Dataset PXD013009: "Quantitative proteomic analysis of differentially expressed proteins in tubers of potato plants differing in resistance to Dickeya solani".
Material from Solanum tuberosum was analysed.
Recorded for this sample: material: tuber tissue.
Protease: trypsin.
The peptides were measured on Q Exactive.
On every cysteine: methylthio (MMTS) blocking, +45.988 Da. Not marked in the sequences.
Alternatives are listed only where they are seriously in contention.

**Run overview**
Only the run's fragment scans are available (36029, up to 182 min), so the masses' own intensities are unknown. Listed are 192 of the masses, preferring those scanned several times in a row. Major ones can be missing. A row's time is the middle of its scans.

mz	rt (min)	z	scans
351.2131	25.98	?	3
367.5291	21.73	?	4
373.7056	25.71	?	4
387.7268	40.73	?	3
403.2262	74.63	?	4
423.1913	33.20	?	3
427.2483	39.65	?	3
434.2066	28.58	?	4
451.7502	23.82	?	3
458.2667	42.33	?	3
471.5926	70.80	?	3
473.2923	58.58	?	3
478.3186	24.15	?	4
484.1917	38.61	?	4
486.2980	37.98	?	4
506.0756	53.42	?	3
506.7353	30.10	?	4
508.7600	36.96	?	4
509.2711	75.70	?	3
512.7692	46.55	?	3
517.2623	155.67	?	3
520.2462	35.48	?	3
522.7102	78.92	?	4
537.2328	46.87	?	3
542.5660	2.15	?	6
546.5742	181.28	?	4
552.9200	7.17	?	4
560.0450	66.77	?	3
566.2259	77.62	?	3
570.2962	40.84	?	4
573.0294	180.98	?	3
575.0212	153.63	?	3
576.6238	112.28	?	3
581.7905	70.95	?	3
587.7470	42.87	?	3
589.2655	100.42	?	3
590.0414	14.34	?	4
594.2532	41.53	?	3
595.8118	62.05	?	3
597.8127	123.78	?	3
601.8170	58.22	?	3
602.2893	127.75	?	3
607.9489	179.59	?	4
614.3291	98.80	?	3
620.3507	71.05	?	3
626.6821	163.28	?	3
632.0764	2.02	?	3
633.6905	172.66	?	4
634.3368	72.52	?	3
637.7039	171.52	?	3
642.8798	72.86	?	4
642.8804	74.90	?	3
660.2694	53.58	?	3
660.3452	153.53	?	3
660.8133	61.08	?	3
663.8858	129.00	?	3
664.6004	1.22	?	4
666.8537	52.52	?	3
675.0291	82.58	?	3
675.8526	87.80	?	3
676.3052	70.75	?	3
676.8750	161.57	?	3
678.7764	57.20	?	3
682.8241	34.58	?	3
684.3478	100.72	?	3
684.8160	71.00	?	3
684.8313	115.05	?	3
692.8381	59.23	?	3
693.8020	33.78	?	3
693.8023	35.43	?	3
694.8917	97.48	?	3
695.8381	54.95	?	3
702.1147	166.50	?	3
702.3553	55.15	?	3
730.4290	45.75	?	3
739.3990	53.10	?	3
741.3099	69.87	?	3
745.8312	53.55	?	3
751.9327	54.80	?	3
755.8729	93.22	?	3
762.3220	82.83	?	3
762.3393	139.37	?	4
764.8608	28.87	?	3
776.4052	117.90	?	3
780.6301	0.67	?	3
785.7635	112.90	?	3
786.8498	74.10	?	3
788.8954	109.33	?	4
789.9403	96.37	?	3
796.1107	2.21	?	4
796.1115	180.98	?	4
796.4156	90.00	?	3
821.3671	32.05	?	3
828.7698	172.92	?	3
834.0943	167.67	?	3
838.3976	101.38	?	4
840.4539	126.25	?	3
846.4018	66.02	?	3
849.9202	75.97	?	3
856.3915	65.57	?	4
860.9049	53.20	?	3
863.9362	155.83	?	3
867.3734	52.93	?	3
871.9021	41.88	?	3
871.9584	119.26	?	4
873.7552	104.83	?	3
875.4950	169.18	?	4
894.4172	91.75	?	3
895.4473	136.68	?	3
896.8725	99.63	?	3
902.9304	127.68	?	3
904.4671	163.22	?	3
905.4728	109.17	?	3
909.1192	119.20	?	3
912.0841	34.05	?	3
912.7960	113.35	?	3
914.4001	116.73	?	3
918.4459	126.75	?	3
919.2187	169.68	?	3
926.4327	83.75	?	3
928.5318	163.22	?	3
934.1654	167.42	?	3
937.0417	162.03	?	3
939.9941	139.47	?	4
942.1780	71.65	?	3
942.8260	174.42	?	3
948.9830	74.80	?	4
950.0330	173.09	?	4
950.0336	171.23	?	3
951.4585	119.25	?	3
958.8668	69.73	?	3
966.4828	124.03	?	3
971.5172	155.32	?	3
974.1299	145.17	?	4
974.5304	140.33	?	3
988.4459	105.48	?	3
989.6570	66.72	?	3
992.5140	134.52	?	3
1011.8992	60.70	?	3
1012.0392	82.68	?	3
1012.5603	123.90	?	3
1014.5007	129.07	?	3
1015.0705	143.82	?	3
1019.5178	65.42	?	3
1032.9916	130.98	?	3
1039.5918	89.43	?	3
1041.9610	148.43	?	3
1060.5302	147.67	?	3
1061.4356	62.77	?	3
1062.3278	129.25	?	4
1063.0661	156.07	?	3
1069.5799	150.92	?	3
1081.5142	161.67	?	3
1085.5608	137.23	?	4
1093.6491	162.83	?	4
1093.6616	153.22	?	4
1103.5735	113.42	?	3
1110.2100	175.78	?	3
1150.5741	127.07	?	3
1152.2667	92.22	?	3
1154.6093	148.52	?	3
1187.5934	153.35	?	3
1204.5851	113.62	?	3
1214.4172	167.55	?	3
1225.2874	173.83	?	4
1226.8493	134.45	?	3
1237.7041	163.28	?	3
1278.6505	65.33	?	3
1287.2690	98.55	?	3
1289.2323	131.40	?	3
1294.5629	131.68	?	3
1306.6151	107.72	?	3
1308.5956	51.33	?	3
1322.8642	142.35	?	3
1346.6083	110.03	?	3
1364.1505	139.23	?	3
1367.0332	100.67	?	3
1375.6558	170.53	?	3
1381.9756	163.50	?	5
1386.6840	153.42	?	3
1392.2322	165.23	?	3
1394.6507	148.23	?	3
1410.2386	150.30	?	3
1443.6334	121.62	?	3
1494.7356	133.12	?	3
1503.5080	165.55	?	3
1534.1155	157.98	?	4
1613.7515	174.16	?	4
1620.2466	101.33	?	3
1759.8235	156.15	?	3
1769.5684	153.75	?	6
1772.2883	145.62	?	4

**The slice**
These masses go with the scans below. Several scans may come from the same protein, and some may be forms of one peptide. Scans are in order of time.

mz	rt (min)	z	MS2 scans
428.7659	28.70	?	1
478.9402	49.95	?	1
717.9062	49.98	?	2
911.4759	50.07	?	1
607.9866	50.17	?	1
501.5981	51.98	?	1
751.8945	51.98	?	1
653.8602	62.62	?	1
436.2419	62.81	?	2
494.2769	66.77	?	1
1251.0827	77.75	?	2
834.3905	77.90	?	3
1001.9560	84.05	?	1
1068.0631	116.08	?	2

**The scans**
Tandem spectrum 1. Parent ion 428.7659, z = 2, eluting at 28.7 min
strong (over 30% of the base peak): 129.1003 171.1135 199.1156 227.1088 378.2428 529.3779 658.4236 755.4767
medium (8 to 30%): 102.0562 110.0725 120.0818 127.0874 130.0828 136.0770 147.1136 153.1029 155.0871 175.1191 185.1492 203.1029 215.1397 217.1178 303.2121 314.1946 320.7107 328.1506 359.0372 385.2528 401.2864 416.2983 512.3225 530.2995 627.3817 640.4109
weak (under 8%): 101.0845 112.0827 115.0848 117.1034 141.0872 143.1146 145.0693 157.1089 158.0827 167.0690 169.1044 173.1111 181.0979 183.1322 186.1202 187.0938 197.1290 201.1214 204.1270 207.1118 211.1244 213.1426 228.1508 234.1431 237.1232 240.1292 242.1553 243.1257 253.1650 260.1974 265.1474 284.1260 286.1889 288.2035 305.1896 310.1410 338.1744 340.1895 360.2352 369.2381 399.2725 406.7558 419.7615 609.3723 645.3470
Ranked matches: {"TPELLRK": "high"}
Fragment ions: 658.4236 (y_5); 378.2428 (y_6²⁺); 529.3779 (y_4); 171.1135 (a_2); 755.4767 (y_6); 416.2983 (y_3); 147.1136 (y_1); 640.4109 (y_5-H2O); 102.0562 (imm. E); 328.1506 (b_3); 303.2121 (y_2); 320.7107 (y_5-H2O²⁺); 512.3225 (ELLR internal); 310.1410 (b_3-H2O); 419.7615 (precursor-H2O²⁺); 181.0979 (b_2-H2O); 340.1895 (PEL internal); 369.2381 (y_6-H2O²⁺); 609.3723 (PELLR internal); 286.1889 (y_2-NH3); 399.2725 (y_3-NH3)

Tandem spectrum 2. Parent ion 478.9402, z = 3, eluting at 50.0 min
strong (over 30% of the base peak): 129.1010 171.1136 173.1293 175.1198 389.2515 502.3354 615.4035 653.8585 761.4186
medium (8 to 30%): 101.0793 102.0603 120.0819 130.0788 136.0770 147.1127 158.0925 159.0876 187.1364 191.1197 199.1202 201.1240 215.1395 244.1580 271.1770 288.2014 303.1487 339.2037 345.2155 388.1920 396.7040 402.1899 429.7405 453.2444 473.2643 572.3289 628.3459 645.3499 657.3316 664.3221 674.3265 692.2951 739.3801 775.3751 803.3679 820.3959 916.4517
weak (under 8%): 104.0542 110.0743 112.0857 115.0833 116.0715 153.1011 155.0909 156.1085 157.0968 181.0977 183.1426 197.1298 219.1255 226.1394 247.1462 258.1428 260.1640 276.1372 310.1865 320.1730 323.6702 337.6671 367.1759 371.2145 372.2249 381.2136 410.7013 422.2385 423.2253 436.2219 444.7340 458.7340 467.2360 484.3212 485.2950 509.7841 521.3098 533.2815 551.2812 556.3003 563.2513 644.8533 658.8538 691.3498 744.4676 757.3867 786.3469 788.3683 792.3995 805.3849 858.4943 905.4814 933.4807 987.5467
Ranked matches: {"KYRENELLTLR": "high"}
Fragment ions: 502.3354 (y_4); 653.8585 (y_10²⁺); 389.2515 (y_3); 175.1198 (y_1); 803.3679 (b_6-NH3); 820.3959 (b_6); 402.1899 (b_6-NH3²⁺); 136.0770 (imm. Y); 288.2014 (y_2); 158.0925 (y_1-NH3); 473.2643 (precursor-NH3³⁺); 271.1770 (y_2-NH3); 215.1395 (LT internal); 645.3499 (y_10-NH3²⁺); 674.3265 (b_5-NH3); 572.3289 (y_9²⁺); 916.4517 (b_7-NH3); 484.3212 (y_4-H2O); 410.7013 (b_6²⁺); 112.0857 (imm. R-NH3); 933.4807 (b_7); 792.3995 (a_6); 197.1298 (LT-H2O internal); 987.5467 (y_8); 337.6671 (b_5-NH3²⁺); 458.7340 (b_7-NH3²⁺); 372.2249 (y_3-NH3); 744.4676 (y_6); 691.3498 (b_5); 905.4814 (a_7); 320.1730 (YR internal); 644.8533 (y_10-H2O²⁺)

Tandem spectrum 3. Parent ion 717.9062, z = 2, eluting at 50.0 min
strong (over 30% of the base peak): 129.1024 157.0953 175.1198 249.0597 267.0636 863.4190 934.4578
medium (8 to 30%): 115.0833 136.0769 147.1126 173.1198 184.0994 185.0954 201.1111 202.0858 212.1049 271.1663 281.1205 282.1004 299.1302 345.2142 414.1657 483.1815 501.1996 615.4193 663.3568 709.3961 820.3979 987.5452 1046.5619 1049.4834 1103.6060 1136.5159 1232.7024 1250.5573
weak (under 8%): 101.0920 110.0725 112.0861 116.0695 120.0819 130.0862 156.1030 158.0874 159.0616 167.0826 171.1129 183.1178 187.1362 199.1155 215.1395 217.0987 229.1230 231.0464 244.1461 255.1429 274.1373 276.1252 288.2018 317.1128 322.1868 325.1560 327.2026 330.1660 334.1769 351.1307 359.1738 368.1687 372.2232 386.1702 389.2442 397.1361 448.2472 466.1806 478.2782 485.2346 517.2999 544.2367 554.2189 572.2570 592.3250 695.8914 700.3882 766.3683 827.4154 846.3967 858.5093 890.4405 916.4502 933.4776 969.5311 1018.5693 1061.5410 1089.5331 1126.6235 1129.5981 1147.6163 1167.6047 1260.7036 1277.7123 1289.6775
The same neutral mass as scan 2, at another charge and at about the same time. Recurring here: scan 2's b_6, b_7, y_1, y_2, y_3 and y_8.
Ranked matches: {"KYRENELLTLR": "high"}
Fragment ions: 175.1198 (y_1); 709.3961 (precursor-NH3²⁺); 987.5452 (y_8); 615.4193 (y_5); 136.0769 (imm. Y); 820.3979 (b_6); 1046.5619 (b_8); 1232.7024 (a_10); 112.0861 (imm. R-NH3); 858.5093 (y_7); 1289.6775 (y_10-NH3); 1260.7036 (b_10); 916.4502 (b_7-NH3); 372.2232 (y_3-NH3); 1126.6235 (y_9-NH3); 389.2442 (y_3); 933.4776 (b_7); 1129.5981 (b_9-H2O); 288.2018 (y_2); 969.5311 (y_8-H2O); 1018.5693 (a_8); 1147.6163 (b_9)

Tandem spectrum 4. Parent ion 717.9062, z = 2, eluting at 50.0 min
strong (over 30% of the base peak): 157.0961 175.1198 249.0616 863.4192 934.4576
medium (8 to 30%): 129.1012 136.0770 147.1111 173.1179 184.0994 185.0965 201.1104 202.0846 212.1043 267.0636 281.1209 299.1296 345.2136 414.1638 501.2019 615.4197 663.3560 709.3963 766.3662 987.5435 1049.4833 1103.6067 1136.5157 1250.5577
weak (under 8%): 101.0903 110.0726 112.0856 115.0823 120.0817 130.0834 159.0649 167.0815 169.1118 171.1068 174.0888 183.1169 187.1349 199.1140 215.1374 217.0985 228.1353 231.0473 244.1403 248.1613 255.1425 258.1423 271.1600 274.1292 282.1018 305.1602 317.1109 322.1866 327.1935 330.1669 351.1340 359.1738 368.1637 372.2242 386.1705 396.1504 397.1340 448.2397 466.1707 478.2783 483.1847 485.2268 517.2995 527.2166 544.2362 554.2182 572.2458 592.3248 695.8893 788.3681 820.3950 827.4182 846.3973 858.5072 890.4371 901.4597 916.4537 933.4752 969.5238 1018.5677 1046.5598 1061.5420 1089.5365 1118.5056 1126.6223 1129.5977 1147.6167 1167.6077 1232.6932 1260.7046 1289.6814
The same precursor as scan 3 and at about the same time. Recurring here: that scan's b_7, b_8, b_9, b_10, y_1, y_5, y_7 and y_8.
Ranked matches: {"KYRENELLTLR": "high"}
Fragment ions: 175.1198 (y_1); 709.3963 (precursor-NH3²⁺); 987.5435 (y_8); 136.0770 (imm. Y); 615.4197 (y_5); 820.3950 (b_6); 1046.5598 (b_8); 1232.6932 (a_10); 112.0856 (imm. R-NH3); 1260.7046 (b_10); 858.5072 (y_7); 916.4537 (b_7-NH3); 1289.6814 (y_10-NH3); 933.4752 (b_7); 1129.5977 (b_9-H2O); 1126.6223 (y_9-NH3); 1018.5677 (a_8); 372.2242 (y_3-NH3); 969.5238 (y_8-H2O); 1147.6167 (b_9)

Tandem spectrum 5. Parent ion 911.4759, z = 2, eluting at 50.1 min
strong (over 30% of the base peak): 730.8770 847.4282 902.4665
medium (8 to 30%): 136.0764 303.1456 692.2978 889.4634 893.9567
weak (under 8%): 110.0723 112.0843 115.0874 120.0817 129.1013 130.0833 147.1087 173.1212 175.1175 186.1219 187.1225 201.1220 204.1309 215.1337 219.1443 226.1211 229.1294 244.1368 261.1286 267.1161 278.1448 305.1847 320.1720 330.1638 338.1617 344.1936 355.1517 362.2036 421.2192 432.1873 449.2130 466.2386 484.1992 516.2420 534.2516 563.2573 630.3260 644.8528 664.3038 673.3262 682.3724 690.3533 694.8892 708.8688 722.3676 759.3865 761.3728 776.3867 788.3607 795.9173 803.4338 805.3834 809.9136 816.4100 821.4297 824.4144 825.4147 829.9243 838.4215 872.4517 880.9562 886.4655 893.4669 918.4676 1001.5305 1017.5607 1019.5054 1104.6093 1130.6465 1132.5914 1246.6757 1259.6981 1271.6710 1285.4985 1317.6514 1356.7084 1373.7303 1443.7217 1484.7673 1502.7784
Ranked matches: {"YRENELLTLRGDGTGK": "high"}
Fragment ions: 730.8770 (b_12²⁺); 902.4665 (precursor-H2O²⁺); 303.1456 (b_2-NH3); 136.0764 (imm. Y); 692.2978 (b_5); 838.4215 (b_15²⁺); 129.1013 (y_1-H2O); 362.2036 (y_4); 1130.6465 (y_11); 644.8528 (b_10²⁺); 320.1720 (b_2); 534.2516 (y_6); 204.1309 (y_2); 918.4676 (b_7); 1017.5607 (y_10); 449.2130 (b_3); 1502.7784 (y_14); 805.3834 (b_6); 1373.7303 (y_13); 664.3038 (a_5); 186.1219 (y_2-H2O); 759.3865 (b_13²⁺); 563.2573 (b_4); 803.4338 (y_8); 1019.5054 (b_8); 432.1873 (b_3-NH3); 421.2192 (a_3); 821.4297 (y_15-NH3²⁺); 690.3533 (y_7); 1132.5914 (b_9); 1443.7217 (b_12-NH3); 673.3262 (y_7-NH3); 1484.7673 (y_14-H2O); 886.4655 (y_9-H2O); 722.3676 (b_12-NH3²⁺); 1104.6093 (a_9); 809.9136 (b_14²⁺); 1259.6981 (y_12); 516.2420 (y_6-H2O); 1271.6710 (b_10-NH3); 1356.7084 (y_13-NH3); 788.3607 (b_6-NH3); 305.1847 (y_3); 344.1936 (y_4-H2O)

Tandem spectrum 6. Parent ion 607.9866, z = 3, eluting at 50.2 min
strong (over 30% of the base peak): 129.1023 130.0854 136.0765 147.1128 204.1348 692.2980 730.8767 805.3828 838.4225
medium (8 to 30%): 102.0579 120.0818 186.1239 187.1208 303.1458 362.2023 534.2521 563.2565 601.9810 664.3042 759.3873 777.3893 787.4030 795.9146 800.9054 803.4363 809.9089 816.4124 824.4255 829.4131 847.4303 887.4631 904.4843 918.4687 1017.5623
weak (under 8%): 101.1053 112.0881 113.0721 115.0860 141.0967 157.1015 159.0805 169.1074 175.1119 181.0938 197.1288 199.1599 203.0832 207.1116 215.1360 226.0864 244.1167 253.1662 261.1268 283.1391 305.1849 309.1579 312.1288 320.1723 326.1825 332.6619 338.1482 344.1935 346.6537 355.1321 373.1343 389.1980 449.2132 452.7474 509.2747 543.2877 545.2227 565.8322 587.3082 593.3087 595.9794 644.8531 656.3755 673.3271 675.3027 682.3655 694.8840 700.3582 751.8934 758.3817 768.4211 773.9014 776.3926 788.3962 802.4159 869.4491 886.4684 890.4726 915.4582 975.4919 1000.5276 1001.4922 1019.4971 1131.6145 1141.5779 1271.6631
The same neutral mass as scan 5, in a different charge state and at about the same time. The peaks in common include scan 5's b_14²⁺, b_15²⁺, y_2, y_3, y_4, y_6, y_8 and y_10.
Ranked matches: {"YRENELLTLRGDGTGK": "high"}
Fragment ions: 129.1023 (y_1-H2O); 692.2980 (b_5); 130.0854 (y_1-NH3); 730.8767 (b_12²⁺); 147.1128 (y_1); 204.1348 (y_2); 805.3828 (b_6); 838.4225 (b_15²⁺); 136.0765 (imm. Y); 904.4843 (y_9); 362.2023 (y_4); 186.1239 (y_2-H2O); 303.1458 (b_2-NH3); 601.9810 (precursor-H2O³⁺); 918.4687 (b_7); 1017.5623 (y_10); 759.3873 (b_13²⁺); 664.3042 (a_5); 809.9089 (b_14²⁺); 563.2565 (b_4); 800.9054 (b_14-H2O²⁺); 887.4631 (y_9-NH3); 803.4363 (y_8); 534.2521 (y_6); 777.3893 (a_6); 829.4131 (b_15-H2O²⁺); 320.1723 (b_2); 890.4726 (a_7); 673.3271 (y_7-NH3); 644.8531 (b_10²⁺); 305.1849 (y_3); 344.1935 (y_4-H2O); 886.4684 (y_9-H2O); 449.2132 (b_3); 565.8322 (y_11²⁺); 346.6537 (b_5²⁺); 112.0881 (imm. R-NH3); 452.7474 (y_9²⁺); 751.8934 (y_14²⁺); 373.1343 (ENE internal); 1271.6631 (b_10-NH3)

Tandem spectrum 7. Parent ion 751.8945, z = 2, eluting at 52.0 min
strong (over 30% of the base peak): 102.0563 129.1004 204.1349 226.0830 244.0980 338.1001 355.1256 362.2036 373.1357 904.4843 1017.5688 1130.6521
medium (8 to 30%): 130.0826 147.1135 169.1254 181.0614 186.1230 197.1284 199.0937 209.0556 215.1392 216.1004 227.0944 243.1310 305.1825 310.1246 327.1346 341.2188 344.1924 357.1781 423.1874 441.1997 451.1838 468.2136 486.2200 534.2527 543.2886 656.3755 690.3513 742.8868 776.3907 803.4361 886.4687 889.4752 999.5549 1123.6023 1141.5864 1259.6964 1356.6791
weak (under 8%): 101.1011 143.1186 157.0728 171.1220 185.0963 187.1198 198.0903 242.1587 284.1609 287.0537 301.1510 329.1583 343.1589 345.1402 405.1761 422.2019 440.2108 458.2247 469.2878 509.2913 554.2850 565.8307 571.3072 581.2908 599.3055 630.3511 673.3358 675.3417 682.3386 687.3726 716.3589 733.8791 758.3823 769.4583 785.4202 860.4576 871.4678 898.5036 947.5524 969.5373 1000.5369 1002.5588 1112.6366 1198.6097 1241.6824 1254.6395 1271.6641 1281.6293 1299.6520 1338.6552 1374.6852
Compared with scan 5, this peptide measures about 319.16 Da lighter. Recurring here: that scan's y_3, y_4, y_6, y_7, y_8, y_10, y_11 and y_12. Shifted by that mass: scan 5's b_5 to 373.1357 (b_3 here), b_6 to 486.2200 (b_4 here), b_7 to 599.3055 (b_5 here).
Ranked matches: {"ENELLTLRGDGTGK": "high"}
Fragment ions: 904.4843 (y_9); 1017.5688 (y_10); 373.1357 (b_3); 355.1256 (b_3-H2O); 226.0830 (b_2-H2O); 102.0563 (a_1); 204.1349 (y_2); 1130.6521 (y_11); 362.2036 (y_4); 147.1135 (y_1); 1141.5864 (b_10); 803.4361 (y_8); 742.8868 (precursor-H2O²⁺); 468.2136 (b_4-H2O); 690.3513 (y_7); 999.5549 (y_10-H2O); 886.4687 (y_9-H2O); 1259.6964 (y_12); 486.2200 (b_4); 534.2527 (y_6); 186.1230 (y_2-H2O); 357.1781 (NEL internal); 216.1004 (a_2); 305.1825 (y_3); 197.1284 (LT-H2O internal); 1356.6791 (b_13); 344.1924 (y_4-H2O); 215.1392 (LT internal); 565.8307 (y_11²⁺); 1112.6366 (y_11-H2O); 1299.6520 (b_12); 687.3726 (y_13²⁺); 969.5373 (b_8); 785.4202 (y_8-H2O); 458.2247 (a_4); 1271.6641 (a_12); 1198.6097 (b_11); 329.1583 (RGD internal); 1241.6824 (y_12-H2O); 630.3511 (y_12²⁺); 581.2908 (b_5-H2O); 1338.6552 (b_13-H2O); 682.3386 (b_6-H2O); 599.3055 (b_5); 1000.5369 (y_10-NH3); 509.2913 (y_10²⁺); 571.3072 (a_5); 345.1402 (a_3)

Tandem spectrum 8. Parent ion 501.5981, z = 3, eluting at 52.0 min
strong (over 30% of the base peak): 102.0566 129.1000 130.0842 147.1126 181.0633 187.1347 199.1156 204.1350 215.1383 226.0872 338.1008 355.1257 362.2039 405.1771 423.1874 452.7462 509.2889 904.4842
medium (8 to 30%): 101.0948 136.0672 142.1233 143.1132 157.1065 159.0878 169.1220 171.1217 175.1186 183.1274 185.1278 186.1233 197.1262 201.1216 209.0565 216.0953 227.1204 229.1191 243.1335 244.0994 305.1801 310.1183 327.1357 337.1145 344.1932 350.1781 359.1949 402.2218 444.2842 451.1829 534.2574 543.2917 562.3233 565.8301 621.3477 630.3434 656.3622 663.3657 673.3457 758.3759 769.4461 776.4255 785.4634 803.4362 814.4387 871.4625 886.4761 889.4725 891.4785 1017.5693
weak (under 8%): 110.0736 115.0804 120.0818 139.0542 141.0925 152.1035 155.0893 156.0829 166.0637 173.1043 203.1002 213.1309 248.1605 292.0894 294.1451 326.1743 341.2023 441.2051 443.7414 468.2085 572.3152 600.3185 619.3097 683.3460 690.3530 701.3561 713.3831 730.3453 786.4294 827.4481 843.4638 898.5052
Same neutral mass as scan 7, in a different charge state and at about the same time. Recurring here: scan 7's y_4, y_6, y_7, y_8, y_9, y_10, y_10²⁺ and y_11²⁺.
Ranked matches: {"ENELLTLRGDGTGK": "high"}
Fragment ions: 509.2889 (y_10²⁺); 452.7462 (y_9²⁺); 102.0566 (a_1); 204.1350 (y_2); 355.1257 (b_3-H2O); 147.1126 (y_1); 130.0842 (y_1-NH3); 904.4842 (y_9); 362.2039 (y_4); 565.8301 (y_11²⁺); 186.1233 (y_2-H2O); 1017.5693 (y_10); 402.2218 (y_8²⁺); 803.4362 (y_8); 534.2574 (y_6); 621.3477 (y_12-H2O²⁺); 886.4761 (y_9-H2O); 216.0953 (a_2); 344.1932 (y_4-H2O); 305.1801 (y_3); 690.3530 (y_7); 443.7414 (y_9-H2O²⁺); 468.2085 (b_4-H2O)

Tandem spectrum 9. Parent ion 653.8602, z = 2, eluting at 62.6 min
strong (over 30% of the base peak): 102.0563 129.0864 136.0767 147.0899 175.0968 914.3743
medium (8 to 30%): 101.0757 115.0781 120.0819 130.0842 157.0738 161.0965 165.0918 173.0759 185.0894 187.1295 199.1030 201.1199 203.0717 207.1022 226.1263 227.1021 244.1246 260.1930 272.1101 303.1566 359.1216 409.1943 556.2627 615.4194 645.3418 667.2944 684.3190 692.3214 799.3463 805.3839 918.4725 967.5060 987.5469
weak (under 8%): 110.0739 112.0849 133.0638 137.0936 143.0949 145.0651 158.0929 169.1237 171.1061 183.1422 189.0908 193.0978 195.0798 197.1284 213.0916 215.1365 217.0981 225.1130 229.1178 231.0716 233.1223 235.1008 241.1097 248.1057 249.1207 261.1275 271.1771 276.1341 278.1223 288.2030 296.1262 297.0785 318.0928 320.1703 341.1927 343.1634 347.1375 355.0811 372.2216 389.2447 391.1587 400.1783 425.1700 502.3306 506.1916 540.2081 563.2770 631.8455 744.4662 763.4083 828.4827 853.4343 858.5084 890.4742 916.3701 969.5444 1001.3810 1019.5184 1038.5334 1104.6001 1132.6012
Against scan 3, the neutral mass is about 128.09 Da lighter. Recurring here: that scan's y_2, y_3, y_5, y_7 and y_8. Moved by the same mass: scan 3's b_7 to 805.3839 (b_6 here), b_8 to 918.4725 (b_7 here), b_9 to 1019.5184 (b_8 here), b_10 to 1132.6012 (b_9 here).
Ranked matches: {"YRENELLTLR": "fairly high"}
Fragment ions: 136.0767 (imm. Y); 102.0563 (imm. E); 987.5469 (y_8); 615.4194 (y_5); 805.3839 (b_6); 645.3418 (precursor-NH3²⁺); 918.4725 (b_7); 1019.5184 (b_8); 858.5084 (y_7); 158.0929 (y_1-NH3); 1104.6001 (a_9); 271.1771 (y_2-NH3); 389.2447 (y_3); 320.1703 (b_2); 502.3306 (y_4); 969.5444 (y_8-H2O); 1132.6012 (b_9); 372.2216 (y_3-NH3); 744.4662 (y_6); 890.4742 (a_7); 288.2030 (y_2)

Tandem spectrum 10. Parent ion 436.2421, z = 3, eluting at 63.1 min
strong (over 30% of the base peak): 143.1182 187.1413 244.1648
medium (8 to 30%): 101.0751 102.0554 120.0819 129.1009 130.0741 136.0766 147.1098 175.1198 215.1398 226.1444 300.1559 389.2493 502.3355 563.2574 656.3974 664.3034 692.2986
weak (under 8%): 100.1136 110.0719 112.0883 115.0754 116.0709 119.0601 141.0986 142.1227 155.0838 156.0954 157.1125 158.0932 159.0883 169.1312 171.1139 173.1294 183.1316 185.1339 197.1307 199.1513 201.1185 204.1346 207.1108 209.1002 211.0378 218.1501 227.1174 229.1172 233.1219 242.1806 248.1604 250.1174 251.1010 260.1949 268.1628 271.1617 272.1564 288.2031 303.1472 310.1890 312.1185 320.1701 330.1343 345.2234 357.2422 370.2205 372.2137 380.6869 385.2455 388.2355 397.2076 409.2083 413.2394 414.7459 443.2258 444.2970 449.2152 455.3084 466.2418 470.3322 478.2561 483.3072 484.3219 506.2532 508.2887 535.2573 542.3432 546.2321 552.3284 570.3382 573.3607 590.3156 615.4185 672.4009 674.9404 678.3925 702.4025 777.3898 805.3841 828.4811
Same neutral mass as scan 9, in a different charge state and at about the same time. Shared peaks include that scan's b_2, b_6, y_2, y_3, y_4 and y_5.
Ranked matches: {"YRENELLTLR": "high"}
Fragment ions: 502.3355 (y_4); 692.2986 (b_5); 389.2493 (y_3); 175.1198 (y_1); 136.0766 (imm. Y); 664.3034 (a_5); 102.0554 (imm. E); 563.2574 (b_4); 288.2031 (y_2); 805.3841 (b_6); 303.1472 (b_2-NH3); 158.0932 (y_1-NH3); 615.4185 (y_5); 320.1701 (b_2); 484.3219 (y_4-H2O); 777.3898 (a_6); 112.0883 (imm. R-NH3); 449.2152 (b_3); 546.2321 (b_4-NH3)

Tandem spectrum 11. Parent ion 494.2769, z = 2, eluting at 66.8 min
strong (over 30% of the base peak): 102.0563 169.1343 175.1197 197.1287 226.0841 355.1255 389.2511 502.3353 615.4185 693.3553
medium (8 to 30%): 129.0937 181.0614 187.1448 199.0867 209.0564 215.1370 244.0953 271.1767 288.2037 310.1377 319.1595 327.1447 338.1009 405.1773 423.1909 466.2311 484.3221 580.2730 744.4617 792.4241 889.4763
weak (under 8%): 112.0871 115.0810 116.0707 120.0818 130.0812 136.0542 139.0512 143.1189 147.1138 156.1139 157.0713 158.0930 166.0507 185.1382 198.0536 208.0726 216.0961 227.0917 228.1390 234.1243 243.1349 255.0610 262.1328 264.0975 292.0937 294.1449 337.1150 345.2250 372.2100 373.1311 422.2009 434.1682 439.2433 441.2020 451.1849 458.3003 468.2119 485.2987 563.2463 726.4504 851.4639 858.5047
Against scan 10, this peptide measures about 319.17 Da lighter. The peaks in common include scan 10's y_1, y_2, y_3, y_4 and y_5. Moved by the same mass: scan 10's b_4 to 244.0953 (b_2 here).
Ranked matches: {"ENELLTLR": "high"}
Fragment ions: 502.3353 (y_4); 389.2511 (y_3); 102.0563 (a_1); 615.4185 (y_5); 175.1197 (y_1); 226.0841 (b_2-H2O); 197.1287 (LT-H2O internal); 355.1255 (b_3-H2O); 744.4617 (y_6); 244.0953 (b_2); 288.2037 (y_2); 215.1370 (LT internal); 271.1767 (y_2-NH3); 484.3221 (y_4-H2O); 187.1448 (LT-CO internal); 158.0930 (y_1-NH3); 726.4504 (y_6-H2O); 216.0961 (a_2); 858.5047 (y_7); 243.1349 (EL internal); 468.2119 (b_4-H2O); 112.0871 (imm. R-NH3)

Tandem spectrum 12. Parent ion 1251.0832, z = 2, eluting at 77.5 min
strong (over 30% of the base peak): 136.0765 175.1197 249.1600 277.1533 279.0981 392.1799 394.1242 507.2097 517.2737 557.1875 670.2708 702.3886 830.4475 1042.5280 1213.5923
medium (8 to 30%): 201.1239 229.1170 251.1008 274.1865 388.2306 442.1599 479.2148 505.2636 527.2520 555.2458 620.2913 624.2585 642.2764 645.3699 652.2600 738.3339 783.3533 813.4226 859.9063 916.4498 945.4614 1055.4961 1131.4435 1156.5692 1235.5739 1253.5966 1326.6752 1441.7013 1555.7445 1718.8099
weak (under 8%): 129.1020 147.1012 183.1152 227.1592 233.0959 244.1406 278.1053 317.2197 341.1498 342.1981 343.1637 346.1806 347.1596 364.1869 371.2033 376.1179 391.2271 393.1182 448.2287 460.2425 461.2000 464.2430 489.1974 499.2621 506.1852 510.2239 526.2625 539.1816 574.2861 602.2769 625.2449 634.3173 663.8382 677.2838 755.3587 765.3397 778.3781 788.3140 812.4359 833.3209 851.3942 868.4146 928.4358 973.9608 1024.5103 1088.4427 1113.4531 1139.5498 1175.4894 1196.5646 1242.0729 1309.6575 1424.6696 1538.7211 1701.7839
Ranked matches: {"IYDYDIYNDLGNPDQGKENVR": "high"}
Fragment ions: 1042.5280 (y_9); 392.1799 (b_3); 670.2708 (b_5); 830.4475 (y_7); 136.0765 (imm. Y); 249.1600 (a_2); 1213.5923 (y_11); 557.1875 (YDYD internal); 394.1242 (DYD internal); 277.1533 (b_2); 279.0981 (YD internal); 175.1197 (y_1); 702.3886 (y_6); 517.2737 (y_4); 507.2097 (DYDI internal); 1326.6752 (y_12); 388.2306 (y_3); 1718.8099 (y_15); 1555.7445 (y_14); 783.3533 (b_6); 1156.5692 (y_10); 813.4226 (y_7-NH3); 1441.7013 (y_13); 251.1008 (YD-CO internal); 652.2600 (b_5-H2O); 642.2764 (a_5); 555.2458 (b_4); 274.1865 (y_2); 527.2520 (a_4); 229.1170 (DI internal); 442.1599 (YDY internal); 916.4498 (y_16²⁺); 1055.4961 (y_18²⁺); 201.1239 (DI-CO internal); 859.9063 (y_15²⁺); 645.3699 (y_5); 755.3587 (a_6); 1196.5646 (y_11-NH3); 1024.5103 (y_9-H2O); 1242.0729 (precursor-H2O²⁺); 343.1637 (NDL internal); 1139.5498 (y_10-NH3); 1175.4894 (b_9); 1701.7839 (y_15-NH3); 1538.7211 (y_14-NH3); 371.2033 (y_3-NH3); 812.4359 (y_7-H2O); 765.3397 (b_6-H2O); 973.9608 (y_17²⁺); 1424.6696 (y_13-NH3); 526.2625 (PDQGK internal); 364.1869 (a_3); 778.3781 (y_14²⁺); 499.2621 (y_4-H2O); 663.8382 (y_12²⁺); 851.3942 (y_15-NH3²⁺); 1309.6575 (y_12-NH3)

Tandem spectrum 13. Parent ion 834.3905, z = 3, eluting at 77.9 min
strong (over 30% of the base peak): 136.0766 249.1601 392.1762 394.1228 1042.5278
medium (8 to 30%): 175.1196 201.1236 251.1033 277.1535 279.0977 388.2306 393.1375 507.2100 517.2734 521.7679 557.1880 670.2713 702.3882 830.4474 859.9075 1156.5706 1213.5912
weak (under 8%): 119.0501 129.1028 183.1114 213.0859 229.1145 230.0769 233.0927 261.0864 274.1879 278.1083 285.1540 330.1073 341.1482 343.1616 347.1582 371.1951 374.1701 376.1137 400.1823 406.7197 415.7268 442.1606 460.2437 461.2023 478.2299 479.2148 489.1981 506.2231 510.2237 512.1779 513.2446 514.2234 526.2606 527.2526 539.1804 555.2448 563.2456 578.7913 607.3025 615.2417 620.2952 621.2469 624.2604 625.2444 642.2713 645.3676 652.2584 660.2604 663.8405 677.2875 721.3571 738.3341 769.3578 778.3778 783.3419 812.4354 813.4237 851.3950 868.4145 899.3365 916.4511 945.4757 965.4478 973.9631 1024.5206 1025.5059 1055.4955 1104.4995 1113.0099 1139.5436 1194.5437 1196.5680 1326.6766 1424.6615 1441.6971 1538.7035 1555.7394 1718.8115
Same neutral mass as scan 12, in a different charge state and at about the same time. The peaks in common include scan 12's y_13, y_14, y_14²⁺, y_15, y_15²⁺, y_16²⁺, y_17²⁺ and y_18²⁺.
Ranked matches: {"IYDYDIYNDLGNPDQGKENVR": "high"}
Fragment ions: 136.0766 (imm. Y); 249.1601 (a_2); 1042.5278 (y_9); 394.1228 (DYD internal); 279.0977 (YD internal); 1213.5912 (y_11); 277.1535 (b_2); 830.4474 (y_7); 251.1033 (YD-CO internal); 859.9075 (y_15²⁺); 702.3882 (y_6); 557.1880 (YDYD internal); 393.1375 (YND internal); 517.2734 (y_4); 175.1196 (y_1); 507.2100 (DYDI internal); 670.2713 (b_5); 388.2306 (y_3); 521.7679 (y_9²⁺); 1156.5706 (y_10); 1326.6766 (y_12); 1113.0099 (y_19²⁺); 778.3778 (y_14²⁺); 663.8405 (y_12²⁺); 813.4237 (y_7-NH3); 1196.5680 (y_11-NH3); 973.9631 (y_17²⁺); 916.4511 (y_16²⁺); 230.0769 (ND internal); 343.1616 (NDL internal); 1055.4955 (y_18²⁺); 506.2231 (DIYN internal); 945.4757 (y_8); 1555.7394 (y_14); 1441.6971 (y_13); 1025.5059 (y_9-NH3); 607.3025 (y_11²⁺); 442.1606 (YDY internal); 274.1879 (y_2); 721.3571 (y_13²⁺); 851.3950 (y_15-NH3²⁺); 527.2526 (a_4); 645.3676 (y_5); 652.2584 (b_5-H2O); 400.1823 (NDLG internal); 1194.5437 (y_20²⁺); 341.1482 (PDQ internal); 213.0859 (PD internal); 1718.8115 (y_15); 1139.5436 (y_10-NH3); 578.7913 (y_10²⁺); 555.2448 (b_4); 1104.4995 (y_19-NH3²⁺); 406.7197 (y_7-H2O²⁺); 285.1540 (LGN internal); 526.2606 (PDQGK internal); 812.4354 (y_7-H2O); 1024.5206 (y_9-H2O); 415.7268 (y_7²⁺); 965.4478 (y_17-NH3²⁺); 374.1701 (b_3-H2O)

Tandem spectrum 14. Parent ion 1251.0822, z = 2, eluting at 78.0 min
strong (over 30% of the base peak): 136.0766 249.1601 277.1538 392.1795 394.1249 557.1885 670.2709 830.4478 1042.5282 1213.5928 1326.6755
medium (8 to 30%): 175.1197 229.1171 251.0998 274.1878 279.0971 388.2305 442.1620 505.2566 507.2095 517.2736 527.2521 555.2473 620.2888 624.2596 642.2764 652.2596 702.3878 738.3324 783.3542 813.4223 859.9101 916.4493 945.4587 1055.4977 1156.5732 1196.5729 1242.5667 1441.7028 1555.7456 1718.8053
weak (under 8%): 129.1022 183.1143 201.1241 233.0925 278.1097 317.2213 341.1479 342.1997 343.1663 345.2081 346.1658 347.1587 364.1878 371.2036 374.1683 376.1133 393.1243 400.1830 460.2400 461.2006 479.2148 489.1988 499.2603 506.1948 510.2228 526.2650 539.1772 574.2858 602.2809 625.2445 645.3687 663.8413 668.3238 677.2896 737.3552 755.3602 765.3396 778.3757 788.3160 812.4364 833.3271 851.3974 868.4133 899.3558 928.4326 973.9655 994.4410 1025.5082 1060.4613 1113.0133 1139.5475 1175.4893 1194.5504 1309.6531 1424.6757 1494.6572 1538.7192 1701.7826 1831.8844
The same neutral mass as scan 13, at another charge and at about the same time. The peaks in common include scan 13's y_14²⁺, y_15, y_15²⁺, y_16²⁺, y_17²⁺, y_18²⁺, y_19²⁺ and y_20²⁺.
Ranked matches: {"IYDYDIYNDLGNPDQGKENVR": "high"}
Fragment ions: 1042.5282 (y_9); 392.1795 (b_3); 830.4478 (y_7); 670.2709 (b_5); 1213.5928 (y_11); 136.0766 (imm. Y); 249.1601 (a_2); 557.1885 (YDYD internal); 394.1249 (DYD internal); 277.1538 (b_2); 1326.6755 (y_12); 175.1197 (y_1); 279.0971 (YD internal); 702.3878 (y_6); 507.2095 (DYDI internal); 517.2736 (y_4); 388.2305 (y_3); 1718.8053 (y_15); 1555.7456 (y_14); 783.3542 (b_6); 1441.7028 (y_13); 1156.5732 (y_10); 813.4223 (y_7-NH3); 652.2596 (b_5-H2O); 642.2764 (a_5); 916.4493 (y_16²⁺); 229.1171 (DI internal); 274.1878 (y_2); 527.2521 (a_4); 442.1620 (YDY internal); 555.2473 (b_4); 1242.5667 (precursor-NH3²⁺); 1196.5729 (y_11-NH3); 1055.4977 (y_18²⁺); 859.9101 (y_15²⁺); 201.1241 (DI-CO internal); 645.3687 (y_5); 755.3602 (a_6); 1113.0133 (y_19²⁺); 1139.5475 (y_10-NH3); 1175.4893 (b_9); 1701.7826 (y_15-NH3); 1025.5082 (y_9-NH3); 1538.7192 (y_14-NH3); 812.4364 (y_7-H2O); 973.9655 (y_17²⁺); 765.3396 (b_6-H2O); 1831.8844 (y_16); 1194.5504 (y_20²⁺); 526.2650 (PDQGK internal); 663.8413 (y_12²⁺); 371.2036 (y_3-NH3); 1424.6757 (y_13-NH3); 851.3974 (y_15-NH3²⁺); 364.1878 (a_3); 778.3757 (y_14²⁺); 1309.6531 (y_12-NH3); 1060.4613 (b_8); 499.2603 (y_4-H2O); 374.1683 (b_3-H2O); 341.1479 (PDQ internal); 400.1830 (NDLG internal)

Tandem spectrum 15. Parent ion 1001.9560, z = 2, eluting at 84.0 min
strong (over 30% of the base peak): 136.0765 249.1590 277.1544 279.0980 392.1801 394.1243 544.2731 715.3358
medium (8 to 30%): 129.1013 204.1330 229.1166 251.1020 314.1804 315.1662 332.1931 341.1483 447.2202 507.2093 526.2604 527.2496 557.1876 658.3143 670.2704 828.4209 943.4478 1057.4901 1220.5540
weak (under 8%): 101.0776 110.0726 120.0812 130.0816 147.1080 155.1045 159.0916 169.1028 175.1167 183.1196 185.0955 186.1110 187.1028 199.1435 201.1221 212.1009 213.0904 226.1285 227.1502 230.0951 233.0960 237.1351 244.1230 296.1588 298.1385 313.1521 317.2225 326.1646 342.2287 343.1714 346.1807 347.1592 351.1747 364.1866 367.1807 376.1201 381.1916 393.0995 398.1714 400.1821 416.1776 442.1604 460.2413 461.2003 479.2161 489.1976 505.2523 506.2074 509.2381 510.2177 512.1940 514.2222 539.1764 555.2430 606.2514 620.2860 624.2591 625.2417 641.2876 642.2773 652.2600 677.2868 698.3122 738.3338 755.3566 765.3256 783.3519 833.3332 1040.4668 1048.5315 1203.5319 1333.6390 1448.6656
Compared with scan 13, this peptide measures about 498.25 Da lighter. Shared peaks include scan 13's b_2, b_4 and b_5. Moved by the same mass: that scan's y_6 to 204.1330 (y_2 here), y_7 to 332.1931 (y_3 here), y_8 to 447.2202 (y_4 here), y_9 to 544.2731 (y_5 here), y_10 to 658.3143 (y_6 here).
Ranked matches: {"IYDYDIYNDLGNPDQGK": "high"}
Fragment ions: 544.2731 (y_5); 136.0765 (imm. Y); 249.1590 (a_2); 392.1801 (b_3); 279.0980 (YD internal); 394.1243 (DYD internal); 715.3358 (y_7); 277.1544 (b_2); 557.1876 (YDYD internal); 670.2704 (b_5); 332.1931 (y_3); 1220.5540 (y_11); 315.1662 (y_3-NH3); 507.2093 (DYDI internal); 828.4209 (y_8); 1057.4901 (y_10); 204.1330 (y_2); 341.1483 (PDQ internal); 251.1020 (YD-CO internal); 527.2496 (y_5-NH3); 129.1013 (y_1-H2O); 658.3143 (y_6); 526.2604 (y_5-H2O); 943.4478 (y_9); 314.1804 (y_3-H2O); 229.1166 (DI internal); 447.2202 (y_4); 201.1221 (DI-CO internal); 642.2773 (a_5); 442.1604 (YDY internal); 652.2600 (b_5-H2O); 555.2430 (b_4); 1333.6390 (y_12); 1448.6656 (y_13); 783.3519 (b_6); 1203.5319 (y_11-NH3); 641.2876 (y_6-NH3); 212.1009 (NP internal); 698.3122 (y_7-NH3); 1040.4668 (y_10-NH3); 755.3566 (a_6); 364.1866 (a_3); 400.1821 (NDLG internal)

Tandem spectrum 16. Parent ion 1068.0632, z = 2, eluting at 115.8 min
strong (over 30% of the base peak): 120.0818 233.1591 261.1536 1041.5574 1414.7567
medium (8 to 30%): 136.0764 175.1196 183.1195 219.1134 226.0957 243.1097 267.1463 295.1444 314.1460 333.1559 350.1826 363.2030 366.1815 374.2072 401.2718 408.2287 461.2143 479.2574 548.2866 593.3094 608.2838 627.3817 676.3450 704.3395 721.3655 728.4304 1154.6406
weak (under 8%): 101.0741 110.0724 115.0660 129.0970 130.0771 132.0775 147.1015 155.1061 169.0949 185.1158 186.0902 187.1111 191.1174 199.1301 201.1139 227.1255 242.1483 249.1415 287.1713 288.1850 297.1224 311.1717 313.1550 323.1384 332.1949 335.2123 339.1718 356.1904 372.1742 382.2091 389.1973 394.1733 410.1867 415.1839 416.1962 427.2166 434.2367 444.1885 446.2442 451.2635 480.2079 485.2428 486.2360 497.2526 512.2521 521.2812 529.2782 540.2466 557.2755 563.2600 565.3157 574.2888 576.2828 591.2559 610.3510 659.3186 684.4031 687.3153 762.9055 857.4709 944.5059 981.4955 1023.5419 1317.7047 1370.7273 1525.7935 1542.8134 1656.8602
Ranked matches: {"IFFANQPYLPSETPELLR": "high"}
Fragment ions: 1041.5574 (y_9); 1414.7567 (y_12); 120.0818 (imm. F); 408.2287 (b_3); 243.1097 (NQ internal); 627.3817 (y_5); 728.4304 (y_6); 175.1196 (y_1); 333.1559 (FAN internal); 461.2143 (FANQ internal); 314.1460 (ANQ internal); 295.1444 (FF internal); 721.3655 (b_6); 1154.6406 (y_10); 704.3395 (b_6-NH3); 366.1815 (FFA internal); 219.1134 (FA internal); 374.2072 (PYL internal); 593.3094 (b_5); 136.0764 (imm. Y); 576.2828 (b_5-NH3); 1317.7047 (y_11); 610.3510 (y_5-NH3); 191.1174 (FA-CO internal); 1023.5419 (y_9-H2O); 762.9055 (y_13-H2O²⁺); 415.1839 (PSET internal); 427.2166 (LPSE internal); 944.5059 (y_8); 565.3157 (a_5); 521.2812 (y_9²⁺); 1525.7935 (y_13-NH3); 1656.8602 (y_14); 857.4709 (y_7); 1542.8134 (y_13)

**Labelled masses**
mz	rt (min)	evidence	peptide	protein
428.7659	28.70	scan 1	TPELLRK	LOX1.8 (or a close relative)
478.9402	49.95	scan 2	KYRENELLTLR	LOX1.8 (or a close relative)
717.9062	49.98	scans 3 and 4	KYRENELLTLR	LOX1.8 (or a close relative)
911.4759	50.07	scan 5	YRENELLTLRGDGTGK	LOX1.8 (or a close relative)
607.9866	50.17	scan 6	YRENELLTLRGDGTGK	LOX1.8 (or a close relative)
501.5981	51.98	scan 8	ENELLTLRGDGTGK	LOX1.8 (or a close relative)
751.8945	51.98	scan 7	ENELLTLRGDGTGK	LOX1.8 (or a close relative)
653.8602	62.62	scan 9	YRENELLTLR	LOX1.8 (or a close relative)
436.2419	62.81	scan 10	YRENELLTLR	LOX1.8 (or a close relative)
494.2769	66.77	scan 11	ENELLTLR	LOX1.8 (or a close relative)
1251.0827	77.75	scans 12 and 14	IYDYDIYNDLGNPDQGKENVR	LOX1.8 (or a close relative)
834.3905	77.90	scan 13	IYDYDIYNDLGNPDQGKENVR	LOX1.8 (or a close relative)
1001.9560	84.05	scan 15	IYDYDIYNDLGNPDQGK	LOX1.8 (or a close relative)
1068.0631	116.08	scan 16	IFFANQPYLPSETPELLR	LOX1.8 (or a close relative)

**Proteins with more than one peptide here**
- Scans 1, 2, 3, 4, 5, 6, 7, 8, 9, 10, 11, 12, 13, 14, 15 and 16: 9 peptides of Probable linoleate 9S-lipoxygenase 8 (LOX1.8, O22508). These scans cover residues 157-191 and 198-218 of its 861 residues. Each could also come from a close relative.